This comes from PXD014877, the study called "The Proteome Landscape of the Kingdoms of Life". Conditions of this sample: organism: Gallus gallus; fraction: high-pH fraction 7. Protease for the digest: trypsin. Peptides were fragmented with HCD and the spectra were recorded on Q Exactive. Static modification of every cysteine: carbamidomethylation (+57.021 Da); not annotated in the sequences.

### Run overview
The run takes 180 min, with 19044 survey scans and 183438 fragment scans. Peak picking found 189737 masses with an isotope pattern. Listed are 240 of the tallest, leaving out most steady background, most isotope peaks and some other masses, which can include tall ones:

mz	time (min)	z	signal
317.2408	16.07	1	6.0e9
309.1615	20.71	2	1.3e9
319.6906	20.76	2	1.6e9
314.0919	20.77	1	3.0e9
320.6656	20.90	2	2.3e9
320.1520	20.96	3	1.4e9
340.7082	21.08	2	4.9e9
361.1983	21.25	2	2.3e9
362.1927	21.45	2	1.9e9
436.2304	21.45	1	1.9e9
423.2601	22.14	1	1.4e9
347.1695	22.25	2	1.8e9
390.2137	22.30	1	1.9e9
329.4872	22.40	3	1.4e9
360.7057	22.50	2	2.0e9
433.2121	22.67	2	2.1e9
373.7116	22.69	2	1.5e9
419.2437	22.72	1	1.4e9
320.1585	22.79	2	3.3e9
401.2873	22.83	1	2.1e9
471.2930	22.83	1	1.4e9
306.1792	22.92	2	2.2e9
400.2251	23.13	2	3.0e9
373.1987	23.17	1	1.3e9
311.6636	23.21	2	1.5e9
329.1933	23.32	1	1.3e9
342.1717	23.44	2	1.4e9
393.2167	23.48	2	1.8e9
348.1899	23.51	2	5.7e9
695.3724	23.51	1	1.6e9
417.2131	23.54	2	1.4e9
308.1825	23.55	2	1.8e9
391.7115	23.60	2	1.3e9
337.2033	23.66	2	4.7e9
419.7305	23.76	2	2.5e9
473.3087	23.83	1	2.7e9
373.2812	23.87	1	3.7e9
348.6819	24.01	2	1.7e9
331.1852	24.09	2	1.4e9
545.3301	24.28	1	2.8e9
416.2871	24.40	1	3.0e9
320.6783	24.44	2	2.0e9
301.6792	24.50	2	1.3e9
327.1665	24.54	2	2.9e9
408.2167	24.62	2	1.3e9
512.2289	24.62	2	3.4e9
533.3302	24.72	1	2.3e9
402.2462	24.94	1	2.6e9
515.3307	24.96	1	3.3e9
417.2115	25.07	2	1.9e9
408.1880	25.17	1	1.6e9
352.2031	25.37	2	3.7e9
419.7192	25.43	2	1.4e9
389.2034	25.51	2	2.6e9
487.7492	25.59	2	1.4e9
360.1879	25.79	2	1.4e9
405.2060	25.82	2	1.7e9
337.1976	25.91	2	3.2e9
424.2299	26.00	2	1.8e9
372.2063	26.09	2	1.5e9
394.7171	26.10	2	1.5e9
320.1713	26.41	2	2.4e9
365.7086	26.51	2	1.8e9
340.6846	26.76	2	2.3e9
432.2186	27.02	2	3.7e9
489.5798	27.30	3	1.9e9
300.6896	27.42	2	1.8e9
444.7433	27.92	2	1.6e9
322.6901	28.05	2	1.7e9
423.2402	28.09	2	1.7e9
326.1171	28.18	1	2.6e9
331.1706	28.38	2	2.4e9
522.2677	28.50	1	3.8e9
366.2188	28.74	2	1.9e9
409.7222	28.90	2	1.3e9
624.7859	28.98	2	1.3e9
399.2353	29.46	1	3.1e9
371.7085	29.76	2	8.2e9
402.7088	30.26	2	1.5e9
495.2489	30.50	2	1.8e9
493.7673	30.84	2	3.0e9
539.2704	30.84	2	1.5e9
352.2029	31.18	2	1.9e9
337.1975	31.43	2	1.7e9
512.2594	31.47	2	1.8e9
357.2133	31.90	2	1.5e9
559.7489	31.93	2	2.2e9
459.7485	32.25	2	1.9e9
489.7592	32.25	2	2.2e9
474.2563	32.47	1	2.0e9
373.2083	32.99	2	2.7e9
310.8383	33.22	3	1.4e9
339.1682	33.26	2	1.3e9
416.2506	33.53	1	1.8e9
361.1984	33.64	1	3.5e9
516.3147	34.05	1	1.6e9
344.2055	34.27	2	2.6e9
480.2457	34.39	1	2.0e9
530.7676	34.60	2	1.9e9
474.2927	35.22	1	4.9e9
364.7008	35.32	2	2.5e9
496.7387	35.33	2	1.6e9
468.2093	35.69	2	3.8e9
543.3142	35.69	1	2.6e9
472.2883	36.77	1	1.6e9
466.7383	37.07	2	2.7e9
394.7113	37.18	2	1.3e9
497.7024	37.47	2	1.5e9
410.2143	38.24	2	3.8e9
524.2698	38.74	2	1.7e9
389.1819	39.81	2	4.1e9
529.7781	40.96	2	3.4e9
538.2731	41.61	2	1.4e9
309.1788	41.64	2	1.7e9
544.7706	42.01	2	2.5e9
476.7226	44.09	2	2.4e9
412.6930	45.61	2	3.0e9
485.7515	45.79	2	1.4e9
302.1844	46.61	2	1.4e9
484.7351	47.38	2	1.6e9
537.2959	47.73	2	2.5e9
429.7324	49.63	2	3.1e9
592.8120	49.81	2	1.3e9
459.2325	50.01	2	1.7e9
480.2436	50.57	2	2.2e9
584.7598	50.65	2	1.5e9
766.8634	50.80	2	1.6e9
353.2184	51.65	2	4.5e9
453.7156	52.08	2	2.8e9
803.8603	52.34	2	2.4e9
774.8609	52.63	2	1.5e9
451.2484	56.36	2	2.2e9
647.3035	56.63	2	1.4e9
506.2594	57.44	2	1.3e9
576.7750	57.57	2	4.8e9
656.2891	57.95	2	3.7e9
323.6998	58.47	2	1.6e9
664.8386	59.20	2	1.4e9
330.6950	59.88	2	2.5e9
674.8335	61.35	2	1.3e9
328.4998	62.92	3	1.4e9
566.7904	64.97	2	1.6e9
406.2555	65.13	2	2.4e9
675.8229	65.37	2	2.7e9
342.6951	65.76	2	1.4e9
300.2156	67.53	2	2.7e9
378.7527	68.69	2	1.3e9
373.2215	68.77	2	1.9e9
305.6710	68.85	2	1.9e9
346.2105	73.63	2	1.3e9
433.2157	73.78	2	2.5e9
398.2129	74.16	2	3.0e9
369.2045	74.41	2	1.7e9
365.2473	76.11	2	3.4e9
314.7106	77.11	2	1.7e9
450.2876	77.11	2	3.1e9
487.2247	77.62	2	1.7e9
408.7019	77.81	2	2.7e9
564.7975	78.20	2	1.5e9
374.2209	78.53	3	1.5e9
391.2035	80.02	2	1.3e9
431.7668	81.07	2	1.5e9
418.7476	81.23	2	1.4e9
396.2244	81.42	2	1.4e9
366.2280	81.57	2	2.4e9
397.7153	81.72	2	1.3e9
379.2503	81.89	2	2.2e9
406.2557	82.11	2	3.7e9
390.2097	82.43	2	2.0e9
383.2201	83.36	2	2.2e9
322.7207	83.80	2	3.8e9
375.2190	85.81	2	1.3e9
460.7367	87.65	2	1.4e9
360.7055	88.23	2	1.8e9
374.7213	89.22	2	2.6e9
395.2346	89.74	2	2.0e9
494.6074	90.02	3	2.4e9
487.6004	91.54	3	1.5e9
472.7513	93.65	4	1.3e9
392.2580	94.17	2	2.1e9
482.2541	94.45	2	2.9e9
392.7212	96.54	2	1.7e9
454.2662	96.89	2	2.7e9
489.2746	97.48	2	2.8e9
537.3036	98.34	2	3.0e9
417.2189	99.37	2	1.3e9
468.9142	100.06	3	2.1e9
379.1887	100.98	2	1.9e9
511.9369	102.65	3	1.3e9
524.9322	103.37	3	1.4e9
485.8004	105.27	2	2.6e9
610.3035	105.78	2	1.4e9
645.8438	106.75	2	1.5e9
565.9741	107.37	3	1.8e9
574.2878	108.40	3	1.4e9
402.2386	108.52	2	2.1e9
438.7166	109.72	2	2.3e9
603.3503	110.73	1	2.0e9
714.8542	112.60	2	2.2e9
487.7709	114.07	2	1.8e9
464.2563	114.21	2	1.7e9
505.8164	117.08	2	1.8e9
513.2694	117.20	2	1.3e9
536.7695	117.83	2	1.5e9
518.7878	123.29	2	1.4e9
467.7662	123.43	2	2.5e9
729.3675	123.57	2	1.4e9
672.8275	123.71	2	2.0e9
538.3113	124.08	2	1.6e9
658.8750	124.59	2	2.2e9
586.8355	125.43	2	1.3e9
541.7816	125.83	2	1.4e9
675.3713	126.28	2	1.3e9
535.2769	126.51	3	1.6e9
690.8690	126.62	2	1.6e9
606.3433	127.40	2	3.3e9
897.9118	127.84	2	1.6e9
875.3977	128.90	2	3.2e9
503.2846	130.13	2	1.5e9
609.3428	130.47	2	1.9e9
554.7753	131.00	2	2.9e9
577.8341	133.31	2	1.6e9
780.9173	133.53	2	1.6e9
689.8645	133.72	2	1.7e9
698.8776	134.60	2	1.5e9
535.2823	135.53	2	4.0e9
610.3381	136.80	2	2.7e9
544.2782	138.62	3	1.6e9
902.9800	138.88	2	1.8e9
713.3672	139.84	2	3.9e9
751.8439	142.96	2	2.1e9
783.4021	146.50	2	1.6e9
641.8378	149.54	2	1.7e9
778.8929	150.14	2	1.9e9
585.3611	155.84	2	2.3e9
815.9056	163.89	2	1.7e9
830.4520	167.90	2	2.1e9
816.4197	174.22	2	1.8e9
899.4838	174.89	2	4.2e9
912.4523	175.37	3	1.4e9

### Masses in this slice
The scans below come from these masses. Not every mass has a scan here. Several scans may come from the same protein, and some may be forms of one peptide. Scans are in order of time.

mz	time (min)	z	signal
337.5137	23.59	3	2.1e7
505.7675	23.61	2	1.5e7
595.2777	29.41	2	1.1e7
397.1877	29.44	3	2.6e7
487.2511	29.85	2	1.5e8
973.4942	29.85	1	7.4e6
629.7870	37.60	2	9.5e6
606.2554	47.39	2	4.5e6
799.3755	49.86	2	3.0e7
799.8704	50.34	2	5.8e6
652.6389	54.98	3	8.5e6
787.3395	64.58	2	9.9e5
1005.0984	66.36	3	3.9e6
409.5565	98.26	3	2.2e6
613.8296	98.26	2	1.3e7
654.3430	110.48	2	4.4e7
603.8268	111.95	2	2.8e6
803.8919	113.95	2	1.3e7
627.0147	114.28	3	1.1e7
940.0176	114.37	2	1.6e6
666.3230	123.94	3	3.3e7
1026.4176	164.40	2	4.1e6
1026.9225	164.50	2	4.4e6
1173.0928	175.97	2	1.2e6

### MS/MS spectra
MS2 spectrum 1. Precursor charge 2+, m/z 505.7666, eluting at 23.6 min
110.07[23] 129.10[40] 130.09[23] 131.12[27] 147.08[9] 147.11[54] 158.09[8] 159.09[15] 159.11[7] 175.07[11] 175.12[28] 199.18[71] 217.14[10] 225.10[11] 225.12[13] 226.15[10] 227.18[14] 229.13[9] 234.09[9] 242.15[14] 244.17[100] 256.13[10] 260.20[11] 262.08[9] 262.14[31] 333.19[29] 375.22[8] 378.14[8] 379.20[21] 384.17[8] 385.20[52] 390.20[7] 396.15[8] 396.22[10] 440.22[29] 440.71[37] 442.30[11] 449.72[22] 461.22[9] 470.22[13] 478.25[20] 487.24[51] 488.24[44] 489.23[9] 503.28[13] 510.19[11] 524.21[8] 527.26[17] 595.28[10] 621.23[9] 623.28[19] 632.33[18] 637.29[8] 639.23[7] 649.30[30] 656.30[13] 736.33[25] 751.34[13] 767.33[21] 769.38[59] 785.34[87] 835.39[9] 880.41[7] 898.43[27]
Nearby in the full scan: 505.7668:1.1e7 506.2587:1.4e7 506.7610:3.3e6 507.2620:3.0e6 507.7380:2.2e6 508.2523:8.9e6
Fragment ions: 147.11 y1; 260.20 y2; 503.28 y4; 632.33 y5; 769.38 y6; 385.20 y6^2+; 242.15 b2; 637.29 b5; 751.34 b6; 129.10 y1-H2O; 130.09 y1-NH3; 880.41 y7-NH3; 440.22 y7-H2O^2+; 440.71 y7-NH3^2+; 225.12 b2-NH3; 378.14 internal-HEE-H2O; 396.15 internal-HEE; 510.19 internal-HEEN; 524.21 internal-QHEE; 110.07 immonium H
Suggested sequence: IQHEENIK (very high, 99%)
Protein: Protein GOLM2 (GOLM2, Q5ZKQ5)

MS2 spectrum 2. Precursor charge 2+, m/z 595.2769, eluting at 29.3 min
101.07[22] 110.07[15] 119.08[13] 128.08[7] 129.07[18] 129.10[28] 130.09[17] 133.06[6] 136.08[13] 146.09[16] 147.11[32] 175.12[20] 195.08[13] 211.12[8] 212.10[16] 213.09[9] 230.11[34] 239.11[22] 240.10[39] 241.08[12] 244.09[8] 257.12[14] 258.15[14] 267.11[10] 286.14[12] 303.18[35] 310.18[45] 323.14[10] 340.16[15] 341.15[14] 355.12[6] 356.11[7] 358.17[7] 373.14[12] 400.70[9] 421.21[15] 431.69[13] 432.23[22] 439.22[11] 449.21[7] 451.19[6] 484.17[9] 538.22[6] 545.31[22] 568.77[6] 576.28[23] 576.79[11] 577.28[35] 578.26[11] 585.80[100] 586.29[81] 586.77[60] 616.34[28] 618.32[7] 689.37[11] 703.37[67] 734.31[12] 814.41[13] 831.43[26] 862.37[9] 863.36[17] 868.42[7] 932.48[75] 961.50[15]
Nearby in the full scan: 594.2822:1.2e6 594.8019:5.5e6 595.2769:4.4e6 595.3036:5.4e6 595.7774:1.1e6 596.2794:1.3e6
Fragment ions: 147.11 y1; 310.18 y2; 439.22 y3; 576.28 y4; 689.37 y5; 373.14 b3; 129.10 y1-H2O; 130.09 y1-NH3; 421.21 y3-H2O; 400.70 y6-NH3^2+; 240.10 b2-H2O; 241.08 b2-NH3; 355.12 b3-H2O; 356.11 b3-NH3; 484.17 b4-NH3; 734.31 b6-NH3; 862.37 b7-H2O; 863.36 b7-NH3; 431.69 b7-H2O^2+; 101.07 a1; 230.11 a2; 110.07 immonium H; 136.08 immonium Y
Suggested sequence: QEDQLHEYK (very high, 99%)
Protein: Protein GOLM2 (GOLM2, Q5ZKQ5)
Another precursor seems to contribute: QQTQSALEQR (2+, m/z 594.80): 175.12 y1; 257.12 b2; 303.18 y2; 358.17 b3; 545.31 y4; 616.34 y5; 703.37 y6; 831.43 y7; 932.48 y8

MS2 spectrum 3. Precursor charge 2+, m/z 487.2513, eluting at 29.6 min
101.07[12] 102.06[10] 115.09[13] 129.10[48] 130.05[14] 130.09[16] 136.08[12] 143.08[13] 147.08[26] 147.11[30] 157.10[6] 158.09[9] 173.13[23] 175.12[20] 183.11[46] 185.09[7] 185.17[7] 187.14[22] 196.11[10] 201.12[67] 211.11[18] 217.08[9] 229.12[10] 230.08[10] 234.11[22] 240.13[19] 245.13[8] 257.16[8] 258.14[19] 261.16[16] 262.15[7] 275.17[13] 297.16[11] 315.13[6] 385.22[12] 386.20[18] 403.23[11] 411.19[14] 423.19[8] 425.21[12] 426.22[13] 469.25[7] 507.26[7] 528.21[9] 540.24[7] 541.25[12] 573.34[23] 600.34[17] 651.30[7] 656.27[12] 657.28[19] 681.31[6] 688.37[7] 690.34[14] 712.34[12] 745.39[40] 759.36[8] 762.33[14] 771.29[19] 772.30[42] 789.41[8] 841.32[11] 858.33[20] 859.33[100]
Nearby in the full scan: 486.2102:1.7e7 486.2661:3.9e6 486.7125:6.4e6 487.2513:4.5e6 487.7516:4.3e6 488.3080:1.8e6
Fragment ions: 147.11 y1; 275.17 y2; 403.23 y3; 573.34 y5; 688.37 y6; 745.39 y7; 229.12 b2; 129.10 y1-H2O; 130.09 y1-NH3; 257.16 y2-H2O; 385.22 y3-H2O; 386.20 y3-NH3; 211.11 b2-H2O; 102.06 a1; 201.12 a2; 258.14 a3; 230.08 internal-GDG; 101.07 immonium Q
Suggested sequence: EVGDGIQQK (very high, 99%)
Protein: aldose reductase (LOC418170, E1BVD1)

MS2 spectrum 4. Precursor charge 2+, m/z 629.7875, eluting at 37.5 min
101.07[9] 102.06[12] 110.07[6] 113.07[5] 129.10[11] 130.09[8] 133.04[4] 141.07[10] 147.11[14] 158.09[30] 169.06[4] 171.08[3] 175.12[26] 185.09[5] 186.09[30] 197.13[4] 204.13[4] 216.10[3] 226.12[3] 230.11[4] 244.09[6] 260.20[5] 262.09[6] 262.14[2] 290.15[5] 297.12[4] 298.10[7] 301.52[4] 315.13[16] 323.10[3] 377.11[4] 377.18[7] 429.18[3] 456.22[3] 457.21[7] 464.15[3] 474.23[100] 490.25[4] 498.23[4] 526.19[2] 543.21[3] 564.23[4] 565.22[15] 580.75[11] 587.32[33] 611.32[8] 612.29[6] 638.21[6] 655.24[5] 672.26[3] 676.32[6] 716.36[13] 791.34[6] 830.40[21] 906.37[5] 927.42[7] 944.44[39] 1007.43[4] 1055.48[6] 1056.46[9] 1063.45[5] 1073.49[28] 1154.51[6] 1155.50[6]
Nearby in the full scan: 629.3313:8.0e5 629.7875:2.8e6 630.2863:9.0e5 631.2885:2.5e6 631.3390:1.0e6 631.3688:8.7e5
Fragment ions: 175.12 y1; 290.15 y2; 377.18 y3; 474.23 y4; 587.32 y5; 716.36 y6; 830.40 y7; 944.44 y8; 1073.49 y9; 186.09 b2; 315.13 b3; 429.18 b4; 543.21 b5; 672.26 b6; 456.22 y4-H2O; 457.21 y4-NH3; 927.42 y8-NH3; 1055.48 y9-H2O; 1056.46 y9-NH3; 169.06 b2-NH3; 297.12 b3-H2O; 298.10 b3-NH3; 526.19 b5-NH3; 655.24 b6-NH3; 158.09 a2; 185.09 internal-PS; 216.10 internal-EN-CO; 244.09 internal-EN; 102.06 immonium E
Suggested sequence: NAENNELPSDR (very high, 99%)
Protein: Protein GOLM2 (GOLM2, Q5ZKQ5)
Another precursor seems to contribute: QLHQSCQTDDGEDDLK (3+, m/z 630.27): 147.11 y1; 260.20 y2; 490.25 y4; 676.32 y6; 791.34 y7; 906.37 y8

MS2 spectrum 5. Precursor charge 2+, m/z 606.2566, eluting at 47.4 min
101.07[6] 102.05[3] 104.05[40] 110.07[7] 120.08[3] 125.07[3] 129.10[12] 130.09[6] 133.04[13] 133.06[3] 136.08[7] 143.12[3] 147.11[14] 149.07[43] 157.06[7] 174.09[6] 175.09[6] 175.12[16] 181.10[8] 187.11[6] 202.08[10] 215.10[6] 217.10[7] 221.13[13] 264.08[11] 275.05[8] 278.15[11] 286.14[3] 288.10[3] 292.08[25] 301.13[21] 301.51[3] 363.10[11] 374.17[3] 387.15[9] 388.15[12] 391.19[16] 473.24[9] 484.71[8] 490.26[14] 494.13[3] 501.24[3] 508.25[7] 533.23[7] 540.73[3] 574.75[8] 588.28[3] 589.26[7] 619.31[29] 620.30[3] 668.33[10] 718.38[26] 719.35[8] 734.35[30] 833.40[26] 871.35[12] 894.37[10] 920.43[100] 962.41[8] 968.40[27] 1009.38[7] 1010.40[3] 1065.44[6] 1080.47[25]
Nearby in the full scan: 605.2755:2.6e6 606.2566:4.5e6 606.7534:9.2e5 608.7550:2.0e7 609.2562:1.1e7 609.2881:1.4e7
Fragment ions: 175.12 y1; 391.19 y3; 490.26 y4; 619.31 y5; 718.38 y6; 833.40 y7; 920.43 y8; 1080.47 y9; 540.73 y9^2+; 292.08 b2; 494.13 b4; 374.17 y3-NH3; 473.24 y4-NH3; 264.08 a2; 187.11 internal-VS; 215.10 internal-DV; 363.10 internal-CSD; 102.05 immonium E; 104.05 immonium M; 133.04 immonium C(cam)
Suggested sequence: MCSDVEVSER (very high, 99%)
Protein: BRCA1-A complex subunit Abraxas 1 (ABRAXAS1, Q5ZHS0)

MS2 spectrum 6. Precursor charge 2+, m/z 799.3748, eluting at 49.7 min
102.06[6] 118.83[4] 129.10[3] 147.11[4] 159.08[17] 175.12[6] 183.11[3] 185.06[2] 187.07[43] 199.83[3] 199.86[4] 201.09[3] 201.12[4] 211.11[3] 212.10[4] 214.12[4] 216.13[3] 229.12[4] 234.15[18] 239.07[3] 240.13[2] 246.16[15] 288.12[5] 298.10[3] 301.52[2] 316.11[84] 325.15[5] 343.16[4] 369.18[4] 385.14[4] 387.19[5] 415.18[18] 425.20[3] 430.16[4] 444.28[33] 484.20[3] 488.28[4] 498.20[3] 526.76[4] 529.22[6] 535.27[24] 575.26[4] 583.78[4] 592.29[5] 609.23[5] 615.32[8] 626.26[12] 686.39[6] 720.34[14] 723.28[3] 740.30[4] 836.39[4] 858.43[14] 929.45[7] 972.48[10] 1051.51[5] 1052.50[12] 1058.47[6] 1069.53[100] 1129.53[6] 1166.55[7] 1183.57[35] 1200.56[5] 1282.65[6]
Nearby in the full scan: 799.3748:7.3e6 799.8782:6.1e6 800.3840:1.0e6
Fragment ions: 147.11 y1; 234.15 y2; 444.28 y4; 686.39 y6; 858.43 y8; 972.48 y9; 1069.53 y10; 535.27 y10^2+; 1183.57 y11; 592.29 y11^2+; 1282.65 y12; 187.07 b2; 316.11 b3; 415.18 b4; 529.22 b5; 129.10 y1-H2O; 216.13 y2-H2O; 1051.51 y10-H2O; 1052.50 y10-NH3; 526.76 y10-NH3^2+; 1166.55 y11-NH3; 298.10 b3-H2O; 159.08 a2; 288.12 a3; 387.19 a4; 183.11 internal-IS-H2O; 201.09 internal-AE; 201.12 internal-IS; 211.11 internal-EV-H2O; 212.10 internal-NP; 214.12 internal-VN; 229.12 internal-EV; 325.15 internal-EVN-H2O; 343.16 internal-EVN; 498.20 internal-PNGDN; 626.26 internal-PNGDNQ; 102.06 immonium E
Suggested sequence: DAEVNPNGDNQPISK (very high, 99%)
Protein: Protein GOLM2 (GOLM2, Q5ZKQ5)

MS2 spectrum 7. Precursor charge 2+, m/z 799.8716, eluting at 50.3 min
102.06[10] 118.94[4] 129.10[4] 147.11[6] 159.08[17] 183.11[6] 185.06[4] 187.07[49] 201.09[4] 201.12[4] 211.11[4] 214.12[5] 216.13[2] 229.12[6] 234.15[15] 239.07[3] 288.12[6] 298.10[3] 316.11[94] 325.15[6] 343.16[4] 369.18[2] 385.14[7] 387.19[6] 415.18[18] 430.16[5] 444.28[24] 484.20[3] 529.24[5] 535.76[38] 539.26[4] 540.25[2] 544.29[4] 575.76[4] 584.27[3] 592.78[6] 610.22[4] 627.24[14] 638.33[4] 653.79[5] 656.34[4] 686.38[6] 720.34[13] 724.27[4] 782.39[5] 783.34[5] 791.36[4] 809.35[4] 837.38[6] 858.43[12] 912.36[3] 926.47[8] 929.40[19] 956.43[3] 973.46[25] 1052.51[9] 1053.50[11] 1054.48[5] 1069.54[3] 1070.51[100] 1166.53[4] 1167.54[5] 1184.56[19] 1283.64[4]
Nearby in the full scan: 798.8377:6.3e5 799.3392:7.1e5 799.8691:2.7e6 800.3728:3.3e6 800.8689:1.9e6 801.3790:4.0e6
Compared with scan 6, this peptide measures about 0.99 Da heavier. The peaks in common include scan 6's b2, b3, b4, y1, y2, y4, y6 and y8. Shifted by that mass, divided by the ion's charge: scan 6's y9 to 973.46, y10 to 1070.51, y10^2+ to 535.76, y11 to 1184.56, y11^2+ to 592.78.
Fragment ions: 147.11 y1; 234.15 y2; 444.28 y4; 686.38 y6; 858.43 y8; 973.46 y9; 1070.51 y10; 535.76 y10^2+; 1184.56 y11; 592.78 y11^2+; 1283.64 y12; 187.07 b2; 316.11 b3; 415.18 b4; 129.10 y1-H2O; 216.13 y2-H2O; 956.43 y9-NH3; 1052.51 y10-H2O; 584.27 y11-NH3^2+; 298.10 b3-H2O; 724.27 b7-NH3; 159.08 a2; 288.12 a3; 387.19 a4; 183.11 internal-IS-H2O; 201.09 internal-AE; 201.12 internal-IS; 211.11 internal-EV-H2O; 214.12 internal-VN; 229.12 internal-EV; 325.15 internal-EVN-H2O; 343.16 internal-EVN; 385.14 internal-PN[Deamidated]GD; 627.24 internal-PN[Deamidated]GDNQ; 102.06 immonium E
Suggested sequence: DAEVNPN[Deamidated]GDNQPISK (very high, 98%)
Protein: Protein GOLM2 (GOLM2, Q5ZKQ5)

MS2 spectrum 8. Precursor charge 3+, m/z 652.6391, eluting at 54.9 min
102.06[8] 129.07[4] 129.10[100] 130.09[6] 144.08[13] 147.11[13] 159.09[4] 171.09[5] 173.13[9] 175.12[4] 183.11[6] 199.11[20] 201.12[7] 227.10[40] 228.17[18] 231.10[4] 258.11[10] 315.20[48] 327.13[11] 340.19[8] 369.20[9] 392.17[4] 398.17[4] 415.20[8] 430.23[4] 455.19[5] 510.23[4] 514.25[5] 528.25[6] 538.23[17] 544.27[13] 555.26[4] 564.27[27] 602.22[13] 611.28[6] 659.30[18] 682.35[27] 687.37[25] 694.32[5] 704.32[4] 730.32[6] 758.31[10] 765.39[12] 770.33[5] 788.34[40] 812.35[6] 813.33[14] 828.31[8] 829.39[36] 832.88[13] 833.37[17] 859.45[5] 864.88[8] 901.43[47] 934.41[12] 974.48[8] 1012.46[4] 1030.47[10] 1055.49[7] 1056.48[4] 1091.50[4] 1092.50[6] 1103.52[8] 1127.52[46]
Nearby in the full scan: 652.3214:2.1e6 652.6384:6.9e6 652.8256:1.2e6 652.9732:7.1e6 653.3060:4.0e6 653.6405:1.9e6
Fragment ions: 147.11 y1; 315.20 y3; 430.23 y4; 544.27 y5; 659.30 y6; 788.34 y7; 901.43 y8; 1030.47 y9; 1127.52 y10; 564.27 y10^2+; 864.88 y17^2+; 228.17 b2; 682.35 b8; 829.39 b9; 415.20 b9^2+; 1055.49 b11; 528.25 b11^2+; 129.10 y1-H2O; 130.09 y1-NH3; 201.12 y2-NH3; 770.33 y7-H2O; 1012.46 y9-H2O; 555.26 y10-H2O^2+; 832.88 y17-CH4SO^2+; 183.11 b4-NH3^2+; 765.39 b9-CH4SO; 812.35 b9-NH3; 129.07 internal-AG; 199.11 internal-PE-CO; 227.10 internal-PE; 327.13 internal-NDP; 340.19 internal-PEI; 398.17 internal-NDPA; 455.19 internal-PGGDAG; 102.06 immonium E; 833.37 y17-CH4SO^2+ isotope
Suggested sequence: VKPGGDAGM[Oxidation]PEIEDNDPAK (very high, 99%)
Protein: Protein GOLM2 (GOLM2, Q5ZKQ5)

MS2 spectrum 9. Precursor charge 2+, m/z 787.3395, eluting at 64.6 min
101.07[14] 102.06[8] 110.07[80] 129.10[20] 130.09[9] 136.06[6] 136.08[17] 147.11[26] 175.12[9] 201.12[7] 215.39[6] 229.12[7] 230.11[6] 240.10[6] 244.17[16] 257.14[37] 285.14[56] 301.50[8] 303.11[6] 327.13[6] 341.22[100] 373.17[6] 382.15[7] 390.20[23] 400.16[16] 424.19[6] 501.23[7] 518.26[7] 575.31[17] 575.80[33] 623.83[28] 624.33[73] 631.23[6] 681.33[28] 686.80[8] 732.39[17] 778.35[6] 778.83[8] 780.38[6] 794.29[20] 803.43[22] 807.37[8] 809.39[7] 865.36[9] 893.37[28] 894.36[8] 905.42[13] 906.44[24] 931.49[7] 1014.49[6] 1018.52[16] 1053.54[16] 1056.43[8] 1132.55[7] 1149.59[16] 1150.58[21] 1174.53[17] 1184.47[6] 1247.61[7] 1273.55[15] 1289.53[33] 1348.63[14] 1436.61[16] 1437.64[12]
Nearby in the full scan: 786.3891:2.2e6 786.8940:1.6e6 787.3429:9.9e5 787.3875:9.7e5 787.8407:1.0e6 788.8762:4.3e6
Fragment ions: 147.11 y1; 390.20 y3; 518.26 y4; 681.33 y5; 780.38 y6; 1014.49 y8; 1174.53 y9; 1289.53 y10; 1436.61 y11; 285.14 b2; 400.16 b3; 631.23 b5; 794.29 b6; 893.37 b7; 1056.43 b8; 1184.47 b9; 129.10 y1-H2O; 130.09 y1-NH3; 373.17 y3-NH3; 501.23 y4-NH3; 382.15 b3-H2O; 257.14 a2; 865.36 a7; 778.35 precursor-H2O^2+; 778.83 precursor-NH3^2+; 101.07 immonium Q; 102.06 immonium E; 110.07 immonium H; 136.08 immonium Y
Suggested sequence: HFDCAYVYQNEK (very high, 99%)
Protein: aldose reductase (LOC418170, E1BVD1)

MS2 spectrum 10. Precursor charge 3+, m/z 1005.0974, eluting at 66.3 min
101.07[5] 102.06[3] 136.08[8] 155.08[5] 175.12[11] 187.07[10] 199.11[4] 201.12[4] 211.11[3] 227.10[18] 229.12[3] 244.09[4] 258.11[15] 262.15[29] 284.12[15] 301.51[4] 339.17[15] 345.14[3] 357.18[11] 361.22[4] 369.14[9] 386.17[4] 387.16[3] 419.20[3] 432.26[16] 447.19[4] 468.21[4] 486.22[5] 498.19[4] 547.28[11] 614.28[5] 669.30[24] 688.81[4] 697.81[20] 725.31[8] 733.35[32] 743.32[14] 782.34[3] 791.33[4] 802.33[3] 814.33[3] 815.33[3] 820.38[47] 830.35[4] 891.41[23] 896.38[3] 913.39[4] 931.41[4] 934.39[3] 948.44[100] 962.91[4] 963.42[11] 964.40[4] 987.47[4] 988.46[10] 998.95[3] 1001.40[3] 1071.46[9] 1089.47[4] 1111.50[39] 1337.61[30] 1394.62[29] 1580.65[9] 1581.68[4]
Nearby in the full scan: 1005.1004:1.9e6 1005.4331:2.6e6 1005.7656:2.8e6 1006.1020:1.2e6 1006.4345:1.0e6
Fragment ions: 175.12 y1; 262.15 y2; 361.22 y3; 432.26 y4; 547.28 y5; 733.35 y7; 820.38 y8; 891.41 y9; 948.44 y10; 1111.50 y11; 1337.61 y13; 669.30 y13^2+; 1394.62 y14; 697.81 y14^2+; 934.39 y19^2+; 962.91 y20^2+; 229.12 b2; 357.18 b3; 486.22 b4; 614.28 b5; 743.32 b6; 830.35 b7; 931.41 b8; 1089.47 b10; 688.81 y14-H2O^2+; 782.34 y16-NH3^2+; 211.11 b2-H2O; 339.17 b3-H2O; 468.21 b4-H2O; 725.31 b6-H2O; 913.39 b8-H2O; 1001.40 b9-NH3; 1071.46 b10-H2O; 102.06 a1; 201.12 a2; 155.08 internal-GP; 187.07 internal-GE; 199.11 internal-PE-CO; 227.10 internal-PE; 244.09 internal-GEG; 258.11 internal-QE; 284.12 internal-EGP; 345.14 internal-QES; 386.17 internal-QEQ; 447.19 internal-GPEY; 101.07 immonium Q; 136.08 immonium Y
Suggested sequence: EVQEQESTSAGTGEGEGPEYGASGEDAVSR (very high, 99%)
Protein: Autophagy and beclin 1 regulator 1 (AMBRA1, A0A8V1A264)

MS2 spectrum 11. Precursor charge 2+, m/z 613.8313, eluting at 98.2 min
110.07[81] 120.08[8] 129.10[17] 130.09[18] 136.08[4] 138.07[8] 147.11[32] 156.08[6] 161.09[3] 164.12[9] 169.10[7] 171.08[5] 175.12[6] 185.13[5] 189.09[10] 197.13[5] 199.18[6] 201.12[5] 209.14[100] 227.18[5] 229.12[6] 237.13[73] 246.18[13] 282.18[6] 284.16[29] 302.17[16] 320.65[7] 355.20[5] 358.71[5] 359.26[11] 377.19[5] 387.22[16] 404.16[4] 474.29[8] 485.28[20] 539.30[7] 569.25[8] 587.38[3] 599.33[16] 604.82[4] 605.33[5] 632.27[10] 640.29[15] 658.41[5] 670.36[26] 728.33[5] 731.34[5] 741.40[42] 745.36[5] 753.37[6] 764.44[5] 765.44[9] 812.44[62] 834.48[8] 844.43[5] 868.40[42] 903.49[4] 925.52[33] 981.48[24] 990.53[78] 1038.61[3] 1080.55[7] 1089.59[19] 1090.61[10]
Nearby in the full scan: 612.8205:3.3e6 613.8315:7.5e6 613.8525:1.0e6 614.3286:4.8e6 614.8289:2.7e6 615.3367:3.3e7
Fragment ions: 147.11 y1; 246.18 y2; 359.26 y3; 474.29 y4; 587.38 y5; 658.41 y6; 990.53 y9; 1089.59 y10; 237.13 b2; 569.25 b5; 640.29 b6; 320.65 b6^2+; 753.37 b7; 377.19 b7^2+; 868.40 b8; 981.48 b9; 1080.55 b10; 129.10 y1-H2O; 130.09 y1-NH3; 209.14 a2; 604.82 precursor-H2O^2+; 185.13 internal-AL; 201.12 internal-LD-CO; 229.12 internal-LD; 110.07 immonium H; 605.33 precursor-H2O^2+ isotope
Suggested sequence: HVSNMALDLVK (very high, 99%)
Protein: Serine/threonine-protein kinase Chk2 (CHEK2, A1EAT1)

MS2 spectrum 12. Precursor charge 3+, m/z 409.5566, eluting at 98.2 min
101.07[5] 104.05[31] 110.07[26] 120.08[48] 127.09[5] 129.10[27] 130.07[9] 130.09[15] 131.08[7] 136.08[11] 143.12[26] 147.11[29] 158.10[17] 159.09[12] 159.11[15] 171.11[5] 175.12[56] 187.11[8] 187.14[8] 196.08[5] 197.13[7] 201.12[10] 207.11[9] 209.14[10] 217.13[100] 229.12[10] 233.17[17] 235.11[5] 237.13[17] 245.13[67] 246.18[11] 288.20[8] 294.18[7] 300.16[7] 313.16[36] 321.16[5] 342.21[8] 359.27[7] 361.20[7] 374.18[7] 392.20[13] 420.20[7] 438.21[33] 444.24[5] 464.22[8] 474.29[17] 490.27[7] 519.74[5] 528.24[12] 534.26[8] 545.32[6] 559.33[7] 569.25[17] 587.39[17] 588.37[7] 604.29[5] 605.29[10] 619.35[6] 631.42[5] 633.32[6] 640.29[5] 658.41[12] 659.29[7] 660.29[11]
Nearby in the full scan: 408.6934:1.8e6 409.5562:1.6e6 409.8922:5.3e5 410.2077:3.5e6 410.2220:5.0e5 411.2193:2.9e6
Same neutral mass as scan 11, in a different charge state and at about the same time. Recurring here: scan 11's b2, b5, b6, y1, y2, y3, y4 and y6.
Fragment ions: 147.11 y1; 246.18 y2; 359.27 y3; 474.29 y4; 658.41 y6; 237.13 b2; 438.21 b4; 569.25 b5; 640.29 b6; 129.10 y1-H2O; 130.09 y1-NH3; 420.20 b4-H2O; 209.14 a2; 300.16 internal-ALD; 342.21 internal-LDL; 104.05 immonium M; 110.07 immonium H
Suggested sequence: HVSNMALDLVK (very high, 99%)
Protein: Serine/threonine-protein kinase Chk2 (CHEK2, A1EAT1)

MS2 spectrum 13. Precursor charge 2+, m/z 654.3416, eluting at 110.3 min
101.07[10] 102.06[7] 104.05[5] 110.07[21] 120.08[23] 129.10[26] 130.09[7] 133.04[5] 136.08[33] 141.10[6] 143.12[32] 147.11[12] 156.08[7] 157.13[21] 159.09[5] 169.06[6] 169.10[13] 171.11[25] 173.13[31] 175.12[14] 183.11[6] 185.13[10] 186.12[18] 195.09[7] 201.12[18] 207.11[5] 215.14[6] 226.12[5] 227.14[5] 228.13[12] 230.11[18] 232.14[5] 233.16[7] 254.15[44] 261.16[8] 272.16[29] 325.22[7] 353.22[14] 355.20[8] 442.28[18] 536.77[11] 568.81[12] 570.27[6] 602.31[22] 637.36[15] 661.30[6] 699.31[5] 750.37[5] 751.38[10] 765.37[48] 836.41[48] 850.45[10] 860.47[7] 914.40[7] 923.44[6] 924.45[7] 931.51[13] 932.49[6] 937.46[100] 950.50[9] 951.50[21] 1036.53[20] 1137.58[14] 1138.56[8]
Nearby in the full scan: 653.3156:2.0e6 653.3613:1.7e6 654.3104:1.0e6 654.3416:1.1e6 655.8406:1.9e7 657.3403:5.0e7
Fragment ions: 175.12 y1; 232.14 y2; 442.28 y4; 602.31 y5; 765.37 y6; 836.41 y7; 937.46 y8; 1036.53 y9; 1137.58 y10; 171.11 b2; 272.16 b3; 254.15 b3-H2O; 353.22 b4-H2O; 143.12 a2; 173.13 internal-TV-CO; 183.11 internal-TV-H2O; 201.12 internal-TV; 215.14 internal-IT; 133.04 immonium C(cam); 136.08 immonium Y
Suggested sequence: GITVTAYCPLGR (very high, 99%)
Protein: aldose reductase (LOC418170, E1BVD1)

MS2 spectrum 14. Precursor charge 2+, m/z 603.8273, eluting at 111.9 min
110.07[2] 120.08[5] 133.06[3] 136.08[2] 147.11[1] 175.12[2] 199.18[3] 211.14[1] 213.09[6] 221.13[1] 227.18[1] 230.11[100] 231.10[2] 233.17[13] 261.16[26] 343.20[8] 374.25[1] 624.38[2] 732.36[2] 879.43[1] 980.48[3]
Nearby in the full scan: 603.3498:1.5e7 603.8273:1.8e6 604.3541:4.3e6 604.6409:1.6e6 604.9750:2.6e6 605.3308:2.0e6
Fragment ions: 175.12 y1; 732.36 y6; 879.43 y7; 980.48 y8; 227.18 b2; 199.18 a2; 120.08 immonium F
Suggested sequence: LLTFNNDTLR (high, 90%)
Protein: Autophagy and beclin 1 regulator 1 (AMBRA1, A0A8V1A264)

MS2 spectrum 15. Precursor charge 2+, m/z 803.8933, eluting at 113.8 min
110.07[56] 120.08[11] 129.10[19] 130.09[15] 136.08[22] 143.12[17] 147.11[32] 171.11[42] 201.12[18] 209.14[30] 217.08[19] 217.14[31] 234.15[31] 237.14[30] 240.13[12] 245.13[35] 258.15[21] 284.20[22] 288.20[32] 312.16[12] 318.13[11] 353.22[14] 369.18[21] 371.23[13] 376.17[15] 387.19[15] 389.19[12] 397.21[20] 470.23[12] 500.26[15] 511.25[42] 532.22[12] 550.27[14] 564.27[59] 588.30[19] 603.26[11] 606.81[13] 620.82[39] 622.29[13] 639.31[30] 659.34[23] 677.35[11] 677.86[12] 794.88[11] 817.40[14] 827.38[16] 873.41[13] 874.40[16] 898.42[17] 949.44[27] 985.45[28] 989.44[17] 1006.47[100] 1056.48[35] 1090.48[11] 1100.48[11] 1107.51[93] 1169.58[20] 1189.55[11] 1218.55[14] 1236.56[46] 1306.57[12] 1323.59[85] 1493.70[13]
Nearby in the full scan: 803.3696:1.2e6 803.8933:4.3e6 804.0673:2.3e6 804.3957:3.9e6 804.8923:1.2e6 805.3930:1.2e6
Fragment ions: 147.11 y1; 234.15 y2; 397.21 y3; 511.25 y4; 639.31 y5; 949.44 y7; 1006.47 y8; 1107.51 y9; 1236.56 y10; 1323.59 y11; 1493.70 y13; 171.11 b2; 284.20 b3; 371.23 b4; 129.10 y1-H2O; 130.09 y1-NH3; 622.29 y5-NH3; 989.44 y8-NH3; 1090.48 y9-NH3; 1218.55 y10-H2O; 1306.57 y11-NH3; 353.22 b4-H2O; 143.12 a2; 201.12 internal-LS; 217.08 internal-SE; 240.13 internal-GLS-H2O; 258.15 internal-GLS; 318.13 internal-SET; 387.19 internal-GLSE; 120.08 immonium F; 136.08 immonium Y
Suggested sequence: LGLSETGFYQNYSK (very high, 99%)
Protein: Serine/threonine-protein kinase Chk2 (CHEK2, A1EAT1)

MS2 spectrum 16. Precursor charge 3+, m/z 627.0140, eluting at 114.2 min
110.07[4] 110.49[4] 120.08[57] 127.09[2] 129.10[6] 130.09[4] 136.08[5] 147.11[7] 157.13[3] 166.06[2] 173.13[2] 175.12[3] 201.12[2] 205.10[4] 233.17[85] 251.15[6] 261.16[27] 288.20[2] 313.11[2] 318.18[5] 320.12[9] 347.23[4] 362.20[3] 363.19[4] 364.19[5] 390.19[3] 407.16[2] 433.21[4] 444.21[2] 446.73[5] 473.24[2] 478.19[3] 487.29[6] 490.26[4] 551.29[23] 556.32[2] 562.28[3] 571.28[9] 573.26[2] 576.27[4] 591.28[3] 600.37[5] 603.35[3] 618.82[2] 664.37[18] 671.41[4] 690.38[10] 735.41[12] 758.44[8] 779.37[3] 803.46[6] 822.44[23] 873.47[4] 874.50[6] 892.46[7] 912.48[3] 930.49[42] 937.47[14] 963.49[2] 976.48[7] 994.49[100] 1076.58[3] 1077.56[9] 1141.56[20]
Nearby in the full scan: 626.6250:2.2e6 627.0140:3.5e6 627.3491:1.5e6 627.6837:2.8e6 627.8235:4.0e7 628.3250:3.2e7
Fragment ions: 147.11 y1; 261.16 y2; 362.20 y3; 490.26 y4; 603.35 y5; 690.38 y6; 803.46 y7; 874.50 y8; 892.46 b8; 446.73 b8^2+; 1076.58 b10; 129.10 y1-H2O; 130.09 y1-NH3; 473.24 y4-NH3; 110.07 immonium H
Suggested sequence: LPLTHNSEIALSIQTNK (high, 90%)
Protein: Serine/threonine-protein kinase Chk2 (CHEK2, A1EAT1)
Another precursor seems to contribute: LFGDSALGM[Oxidation]SIK (2+, m/z 627.82): 318.18 b3; 347.23 y3; 433.21 b4; 551.29 y5; 591.28 b6; 664.37 y6; 735.41 y7; 822.44 y8; 937.47 y9; 994.49 y10; 1141.56 y11

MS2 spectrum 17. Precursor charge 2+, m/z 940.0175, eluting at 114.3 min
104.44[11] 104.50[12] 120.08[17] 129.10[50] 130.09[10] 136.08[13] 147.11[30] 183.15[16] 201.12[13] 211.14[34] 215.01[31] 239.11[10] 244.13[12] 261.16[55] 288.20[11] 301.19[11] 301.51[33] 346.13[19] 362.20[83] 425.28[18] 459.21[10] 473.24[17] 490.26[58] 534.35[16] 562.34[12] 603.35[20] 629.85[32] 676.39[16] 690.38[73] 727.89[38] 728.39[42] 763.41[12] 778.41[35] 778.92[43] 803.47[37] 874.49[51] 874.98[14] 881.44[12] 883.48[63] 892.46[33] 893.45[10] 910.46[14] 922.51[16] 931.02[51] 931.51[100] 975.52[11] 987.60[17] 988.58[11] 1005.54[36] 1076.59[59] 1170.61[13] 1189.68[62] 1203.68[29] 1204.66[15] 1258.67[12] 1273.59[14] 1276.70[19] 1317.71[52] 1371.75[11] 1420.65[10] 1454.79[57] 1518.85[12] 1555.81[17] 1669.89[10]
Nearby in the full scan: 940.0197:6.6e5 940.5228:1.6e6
Same neutral mass as scan 16, at another charge and at about the same time. Recurring here: that scan's y1, y2, y3, y4, y5, y6, y7 and y8.
Fragment ions: 147.11 y1; 261.16 y2; 362.20 y3; 490.26 y4; 603.35 y5; 690.38 y6; 803.47 y7; 874.49 y8; 987.60 y9; 1203.68 y11; 1317.71 y12; 1454.79 y13; 727.89 y13^2+; 1555.81 y14; 778.41 y14^2+; 883.48 y16^2+; 211.14 b2; 425.28 b4; 562.34 b5; 676.39 b6; 763.41 b7; 892.46 b8; 1005.54 b9; 1076.59 b10; 1189.68 b11; 1276.70 b12; 129.10 y1-H2O; 130.09 y1-NH3; 244.13 y2-NH3; 473.24 y4-NH3; 874.98 y16-NH3^2+; 1258.67 b12-H2O; 629.85 b12-H2O^2+; 1371.75 b13-H2O; 183.15 a2; 534.35 a5; 931.02 precursor-H2O^2+; 931.51 precursor-NH3^2+; 201.12 internal-LS; 239.11 internal-TH; 728.39 y13^2+ isotope; 778.92 y14^2+ isotope
Suggested sequence: LPLTHNSEIALSIQTNK (very high, 99%)
Protein: Serine/threonine-protein kinase Chk2 (CHEK2, A1EAT1)

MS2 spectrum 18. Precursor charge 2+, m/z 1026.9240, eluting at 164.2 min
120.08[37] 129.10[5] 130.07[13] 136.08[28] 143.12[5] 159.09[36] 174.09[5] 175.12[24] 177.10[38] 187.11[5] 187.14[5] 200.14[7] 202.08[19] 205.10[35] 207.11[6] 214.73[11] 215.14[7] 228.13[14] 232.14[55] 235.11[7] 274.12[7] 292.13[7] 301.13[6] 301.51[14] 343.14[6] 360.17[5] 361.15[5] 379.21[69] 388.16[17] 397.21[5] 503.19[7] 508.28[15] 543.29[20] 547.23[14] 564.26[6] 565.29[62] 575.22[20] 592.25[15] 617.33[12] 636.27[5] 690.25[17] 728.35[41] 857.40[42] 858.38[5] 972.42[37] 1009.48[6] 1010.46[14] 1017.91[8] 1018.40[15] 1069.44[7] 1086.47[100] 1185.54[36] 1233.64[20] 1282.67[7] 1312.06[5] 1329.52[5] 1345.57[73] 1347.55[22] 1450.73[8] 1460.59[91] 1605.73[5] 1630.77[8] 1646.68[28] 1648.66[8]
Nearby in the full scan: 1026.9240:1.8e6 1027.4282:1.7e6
Fragment ions: 175.12 y1; 232.14 y2; 379.21 y3; 565.29 y4; 728.35 y5; 857.40 y6; 972.42 y7; 1086.47 y8; 1185.54 y9; 1345.57 y10; 1460.59 y11; 1646.68 y12; 205.10 b2; 292.13 b3; 592.25 b5; 1069.44 y8-NH3; 274.12 b3-H2O; 388.16 b4-H2O; 575.22 b5-NH3; 690.25 b6-NH3; 177.10 a2; 564.26 a5; 1017.91 precursor-NH3^2+; 174.09 internal-SN-CO; 202.08 internal-SN; 207.11 internal-FS-CO; 235.11 internal-FS; 301.13 internal-NW; 503.19 internal-SNWD; 120.08 immonium F; 136.08 immonium Y; 159.09 immonium W; 1018.40 precursor-NH3^2+ isotope
Suggested sequence: GFSNWDCVNDEYWFGR at M+1 (very high, 99%)
Protein: Serine/threonine-protein kinase Chk2 (CHEK2, A1EAT1)

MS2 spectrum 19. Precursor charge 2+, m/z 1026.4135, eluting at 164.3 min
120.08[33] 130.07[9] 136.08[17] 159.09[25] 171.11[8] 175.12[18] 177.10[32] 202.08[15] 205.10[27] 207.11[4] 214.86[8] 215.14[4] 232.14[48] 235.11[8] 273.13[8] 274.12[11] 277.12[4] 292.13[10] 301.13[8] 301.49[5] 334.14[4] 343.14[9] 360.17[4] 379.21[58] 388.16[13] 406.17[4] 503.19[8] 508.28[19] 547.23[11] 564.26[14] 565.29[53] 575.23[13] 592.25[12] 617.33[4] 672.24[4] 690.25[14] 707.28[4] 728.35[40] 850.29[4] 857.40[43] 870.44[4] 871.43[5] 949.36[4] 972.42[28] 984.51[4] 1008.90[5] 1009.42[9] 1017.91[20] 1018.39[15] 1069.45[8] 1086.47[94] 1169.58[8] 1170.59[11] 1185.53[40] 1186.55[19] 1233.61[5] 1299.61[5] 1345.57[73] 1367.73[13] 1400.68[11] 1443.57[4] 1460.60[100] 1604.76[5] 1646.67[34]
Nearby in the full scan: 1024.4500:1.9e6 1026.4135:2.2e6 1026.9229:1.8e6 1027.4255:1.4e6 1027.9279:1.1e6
Fragment ions: 175.12 y1; 232.14 y2; 379.21 y3; 565.29 y4; 728.35 y5; 857.40 y6; 972.42 y7; 1086.47 y8; 1185.53 y9; 1345.57 y10; 1460.60 y11; 1646.67 y12; 205.10 b2; 292.13 b3; 406.17 b4; 592.25 b5; 707.28 b6; 1069.45 y8-NH3; 1443.57 y11-NH3; 274.12 b3-H2O; 388.16 b4-H2O; 575.23 b5-NH3; 690.25 b6-NH3; 850.29 b7-NH3; 949.36 b8-NH3; 177.10 a2; 564.26 a5; 1017.91 precursor-NH3^2+; 202.08 internal-SN; 207.11 internal-FS-CO; 235.11 internal-FS; 273.13 internal-NW-CO; 301.13 internal-NW; 503.19 internal-SNWD; 120.08 immonium F; 136.08 immonium Y; 159.09 immonium W
Suggested sequence: GFSNWDCVNDEYWFGR (high, 90%)
Protein: Serine/threonine-protein kinase Chk2 (CHEK2, A1EAT1)

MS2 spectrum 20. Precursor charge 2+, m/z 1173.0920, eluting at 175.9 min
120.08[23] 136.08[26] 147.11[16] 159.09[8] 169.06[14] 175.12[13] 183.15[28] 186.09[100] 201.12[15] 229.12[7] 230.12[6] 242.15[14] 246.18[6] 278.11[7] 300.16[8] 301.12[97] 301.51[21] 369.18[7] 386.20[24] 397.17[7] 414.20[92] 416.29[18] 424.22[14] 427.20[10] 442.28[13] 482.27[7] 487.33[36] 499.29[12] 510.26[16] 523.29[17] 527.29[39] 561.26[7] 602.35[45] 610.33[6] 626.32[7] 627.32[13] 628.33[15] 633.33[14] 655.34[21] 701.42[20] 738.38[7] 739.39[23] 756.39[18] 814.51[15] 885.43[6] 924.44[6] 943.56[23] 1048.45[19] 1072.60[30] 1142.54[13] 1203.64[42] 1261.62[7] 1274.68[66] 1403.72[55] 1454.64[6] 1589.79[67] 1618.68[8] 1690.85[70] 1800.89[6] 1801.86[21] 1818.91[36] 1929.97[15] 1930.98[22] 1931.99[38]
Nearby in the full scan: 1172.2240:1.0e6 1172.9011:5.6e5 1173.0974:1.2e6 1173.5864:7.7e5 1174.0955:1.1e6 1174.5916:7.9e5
Fragment ions: 147.11 y1; 246.18 y2; 416.29 y4; 487.33 y5; 602.35 y6; 701.42 y7; 814.51 y8; 943.56 y9; 1072.60 y10; 1203.64 y11; 1274.68 y12; 1403.72 y13; 1589.79 y14; 1690.85 y15; 1818.91 y16; 1931.99 y17; 186.09 b2; 301.12 b3; 414.20 b4; 527.29 b5; 655.34 b6; 756.39 b7; 1142.54 b10; 1800.89 y16-H2O; 1801.86 y16-NH3; 169.06 b2-NH3; 397.17 b4-NH3; 510.26 b5-NH3; 738.38 b7-H2O; 386.20 a4; 499.29 a5; 201.12 internal-DI-CO; 229.12 internal-DI; 230.12 internal-QT; 242.15 internal-LQ; 300.16 internal-ADI; 159.09 immonium W
Suggested sequence: NADILQTWEAMEELVDAGLVK (very high, 99%)
Protein: aldose reductase (LOC418170, E1BVD1)

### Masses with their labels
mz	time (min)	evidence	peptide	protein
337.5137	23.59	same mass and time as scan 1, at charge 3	IQHEENIK	GOLM2
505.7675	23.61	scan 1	IQHEENIK	GOLM2
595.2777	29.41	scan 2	QEDQLHEYK	GOLM2
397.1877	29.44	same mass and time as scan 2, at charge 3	QEDQLHEYK	GOLM2
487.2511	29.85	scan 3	EVGDGIQQK	aldose reductase (E1BVD1)
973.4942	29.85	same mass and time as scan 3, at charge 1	EVGDGIQQK	aldose reductase (E1BVD1)
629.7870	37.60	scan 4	NAENNELPSDR	GOLM2
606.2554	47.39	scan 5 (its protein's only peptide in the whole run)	MCSDVEVSER	ABRAXAS1 (rests on one peptide)
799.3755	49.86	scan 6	DAEVNPNGDNQPISK	GOLM2
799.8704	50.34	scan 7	DAEVNPN[Deamidated]GDNQPISK	GOLM2
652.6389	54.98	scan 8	VKPGGDAGM[Oxidation]PEIEDNDPAK	GOLM2
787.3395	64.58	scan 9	HFDCAYVYQNEK	aldose reductase (E1BVD1)
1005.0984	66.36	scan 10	EVQEQESTSAGTGEGEGPEYGASGEDAVSR	AMBRA1
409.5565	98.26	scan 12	HVSNMALDLVK	CHEK2
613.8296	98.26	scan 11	HVSNMALDLVK	CHEK2
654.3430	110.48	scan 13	GITVTAYCPLGR	aldose reductase (E1BVD1)
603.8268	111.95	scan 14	LLTFNNDTLR	AMBRA1
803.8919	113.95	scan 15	LGLSETGFYQNYSK	CHEK2
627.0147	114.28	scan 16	LPLTHNSEIALSIQTNK	CHEK2
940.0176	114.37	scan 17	LPLTHNSEIALSIQTNK	CHEK2
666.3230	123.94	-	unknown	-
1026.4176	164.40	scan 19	GFSNWDCVNDEYWFGR	CHEK2
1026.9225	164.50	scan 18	GFSNWDCVNDEYWFGR at M+1	CHEK2
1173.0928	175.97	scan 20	NADILQTWEAMEELVDAGLVK	aldose reductase (E1BVD1)

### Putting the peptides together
- Scans 1, 2, 4, 6, 7 and 8: 5 peptides of Protein GOLM2 (GOLM2, Q5ZKQ5). These scans cover residues 140-148, 174-181, 202-216, 225-235 and 243-261 of its 375 residues.
- Scans 3, 9, 13 and 20: 4 peptides of aldose reductase (LOC418170, E1BVD1). These scans cover residues 42-62, 135-155 and 204-215 of its 314 residues.
- Scans 10 and 14: 2 peptides of Autophagy and beclin 1 regulator 1 (AMBRA1, A0A8V1A264). These scans cover residues 580-589 and 1124-1153 of its 1300 residues.
- Scans 11, 12, 15, 16, 17, 18 and 19: 4 peptides of Serine/threonine-protein kinase Chk2 (CHEK2, A1EAT1). These scans cover residues 79-94, 105-118, 158-174 and 431-441 of its 522 residues.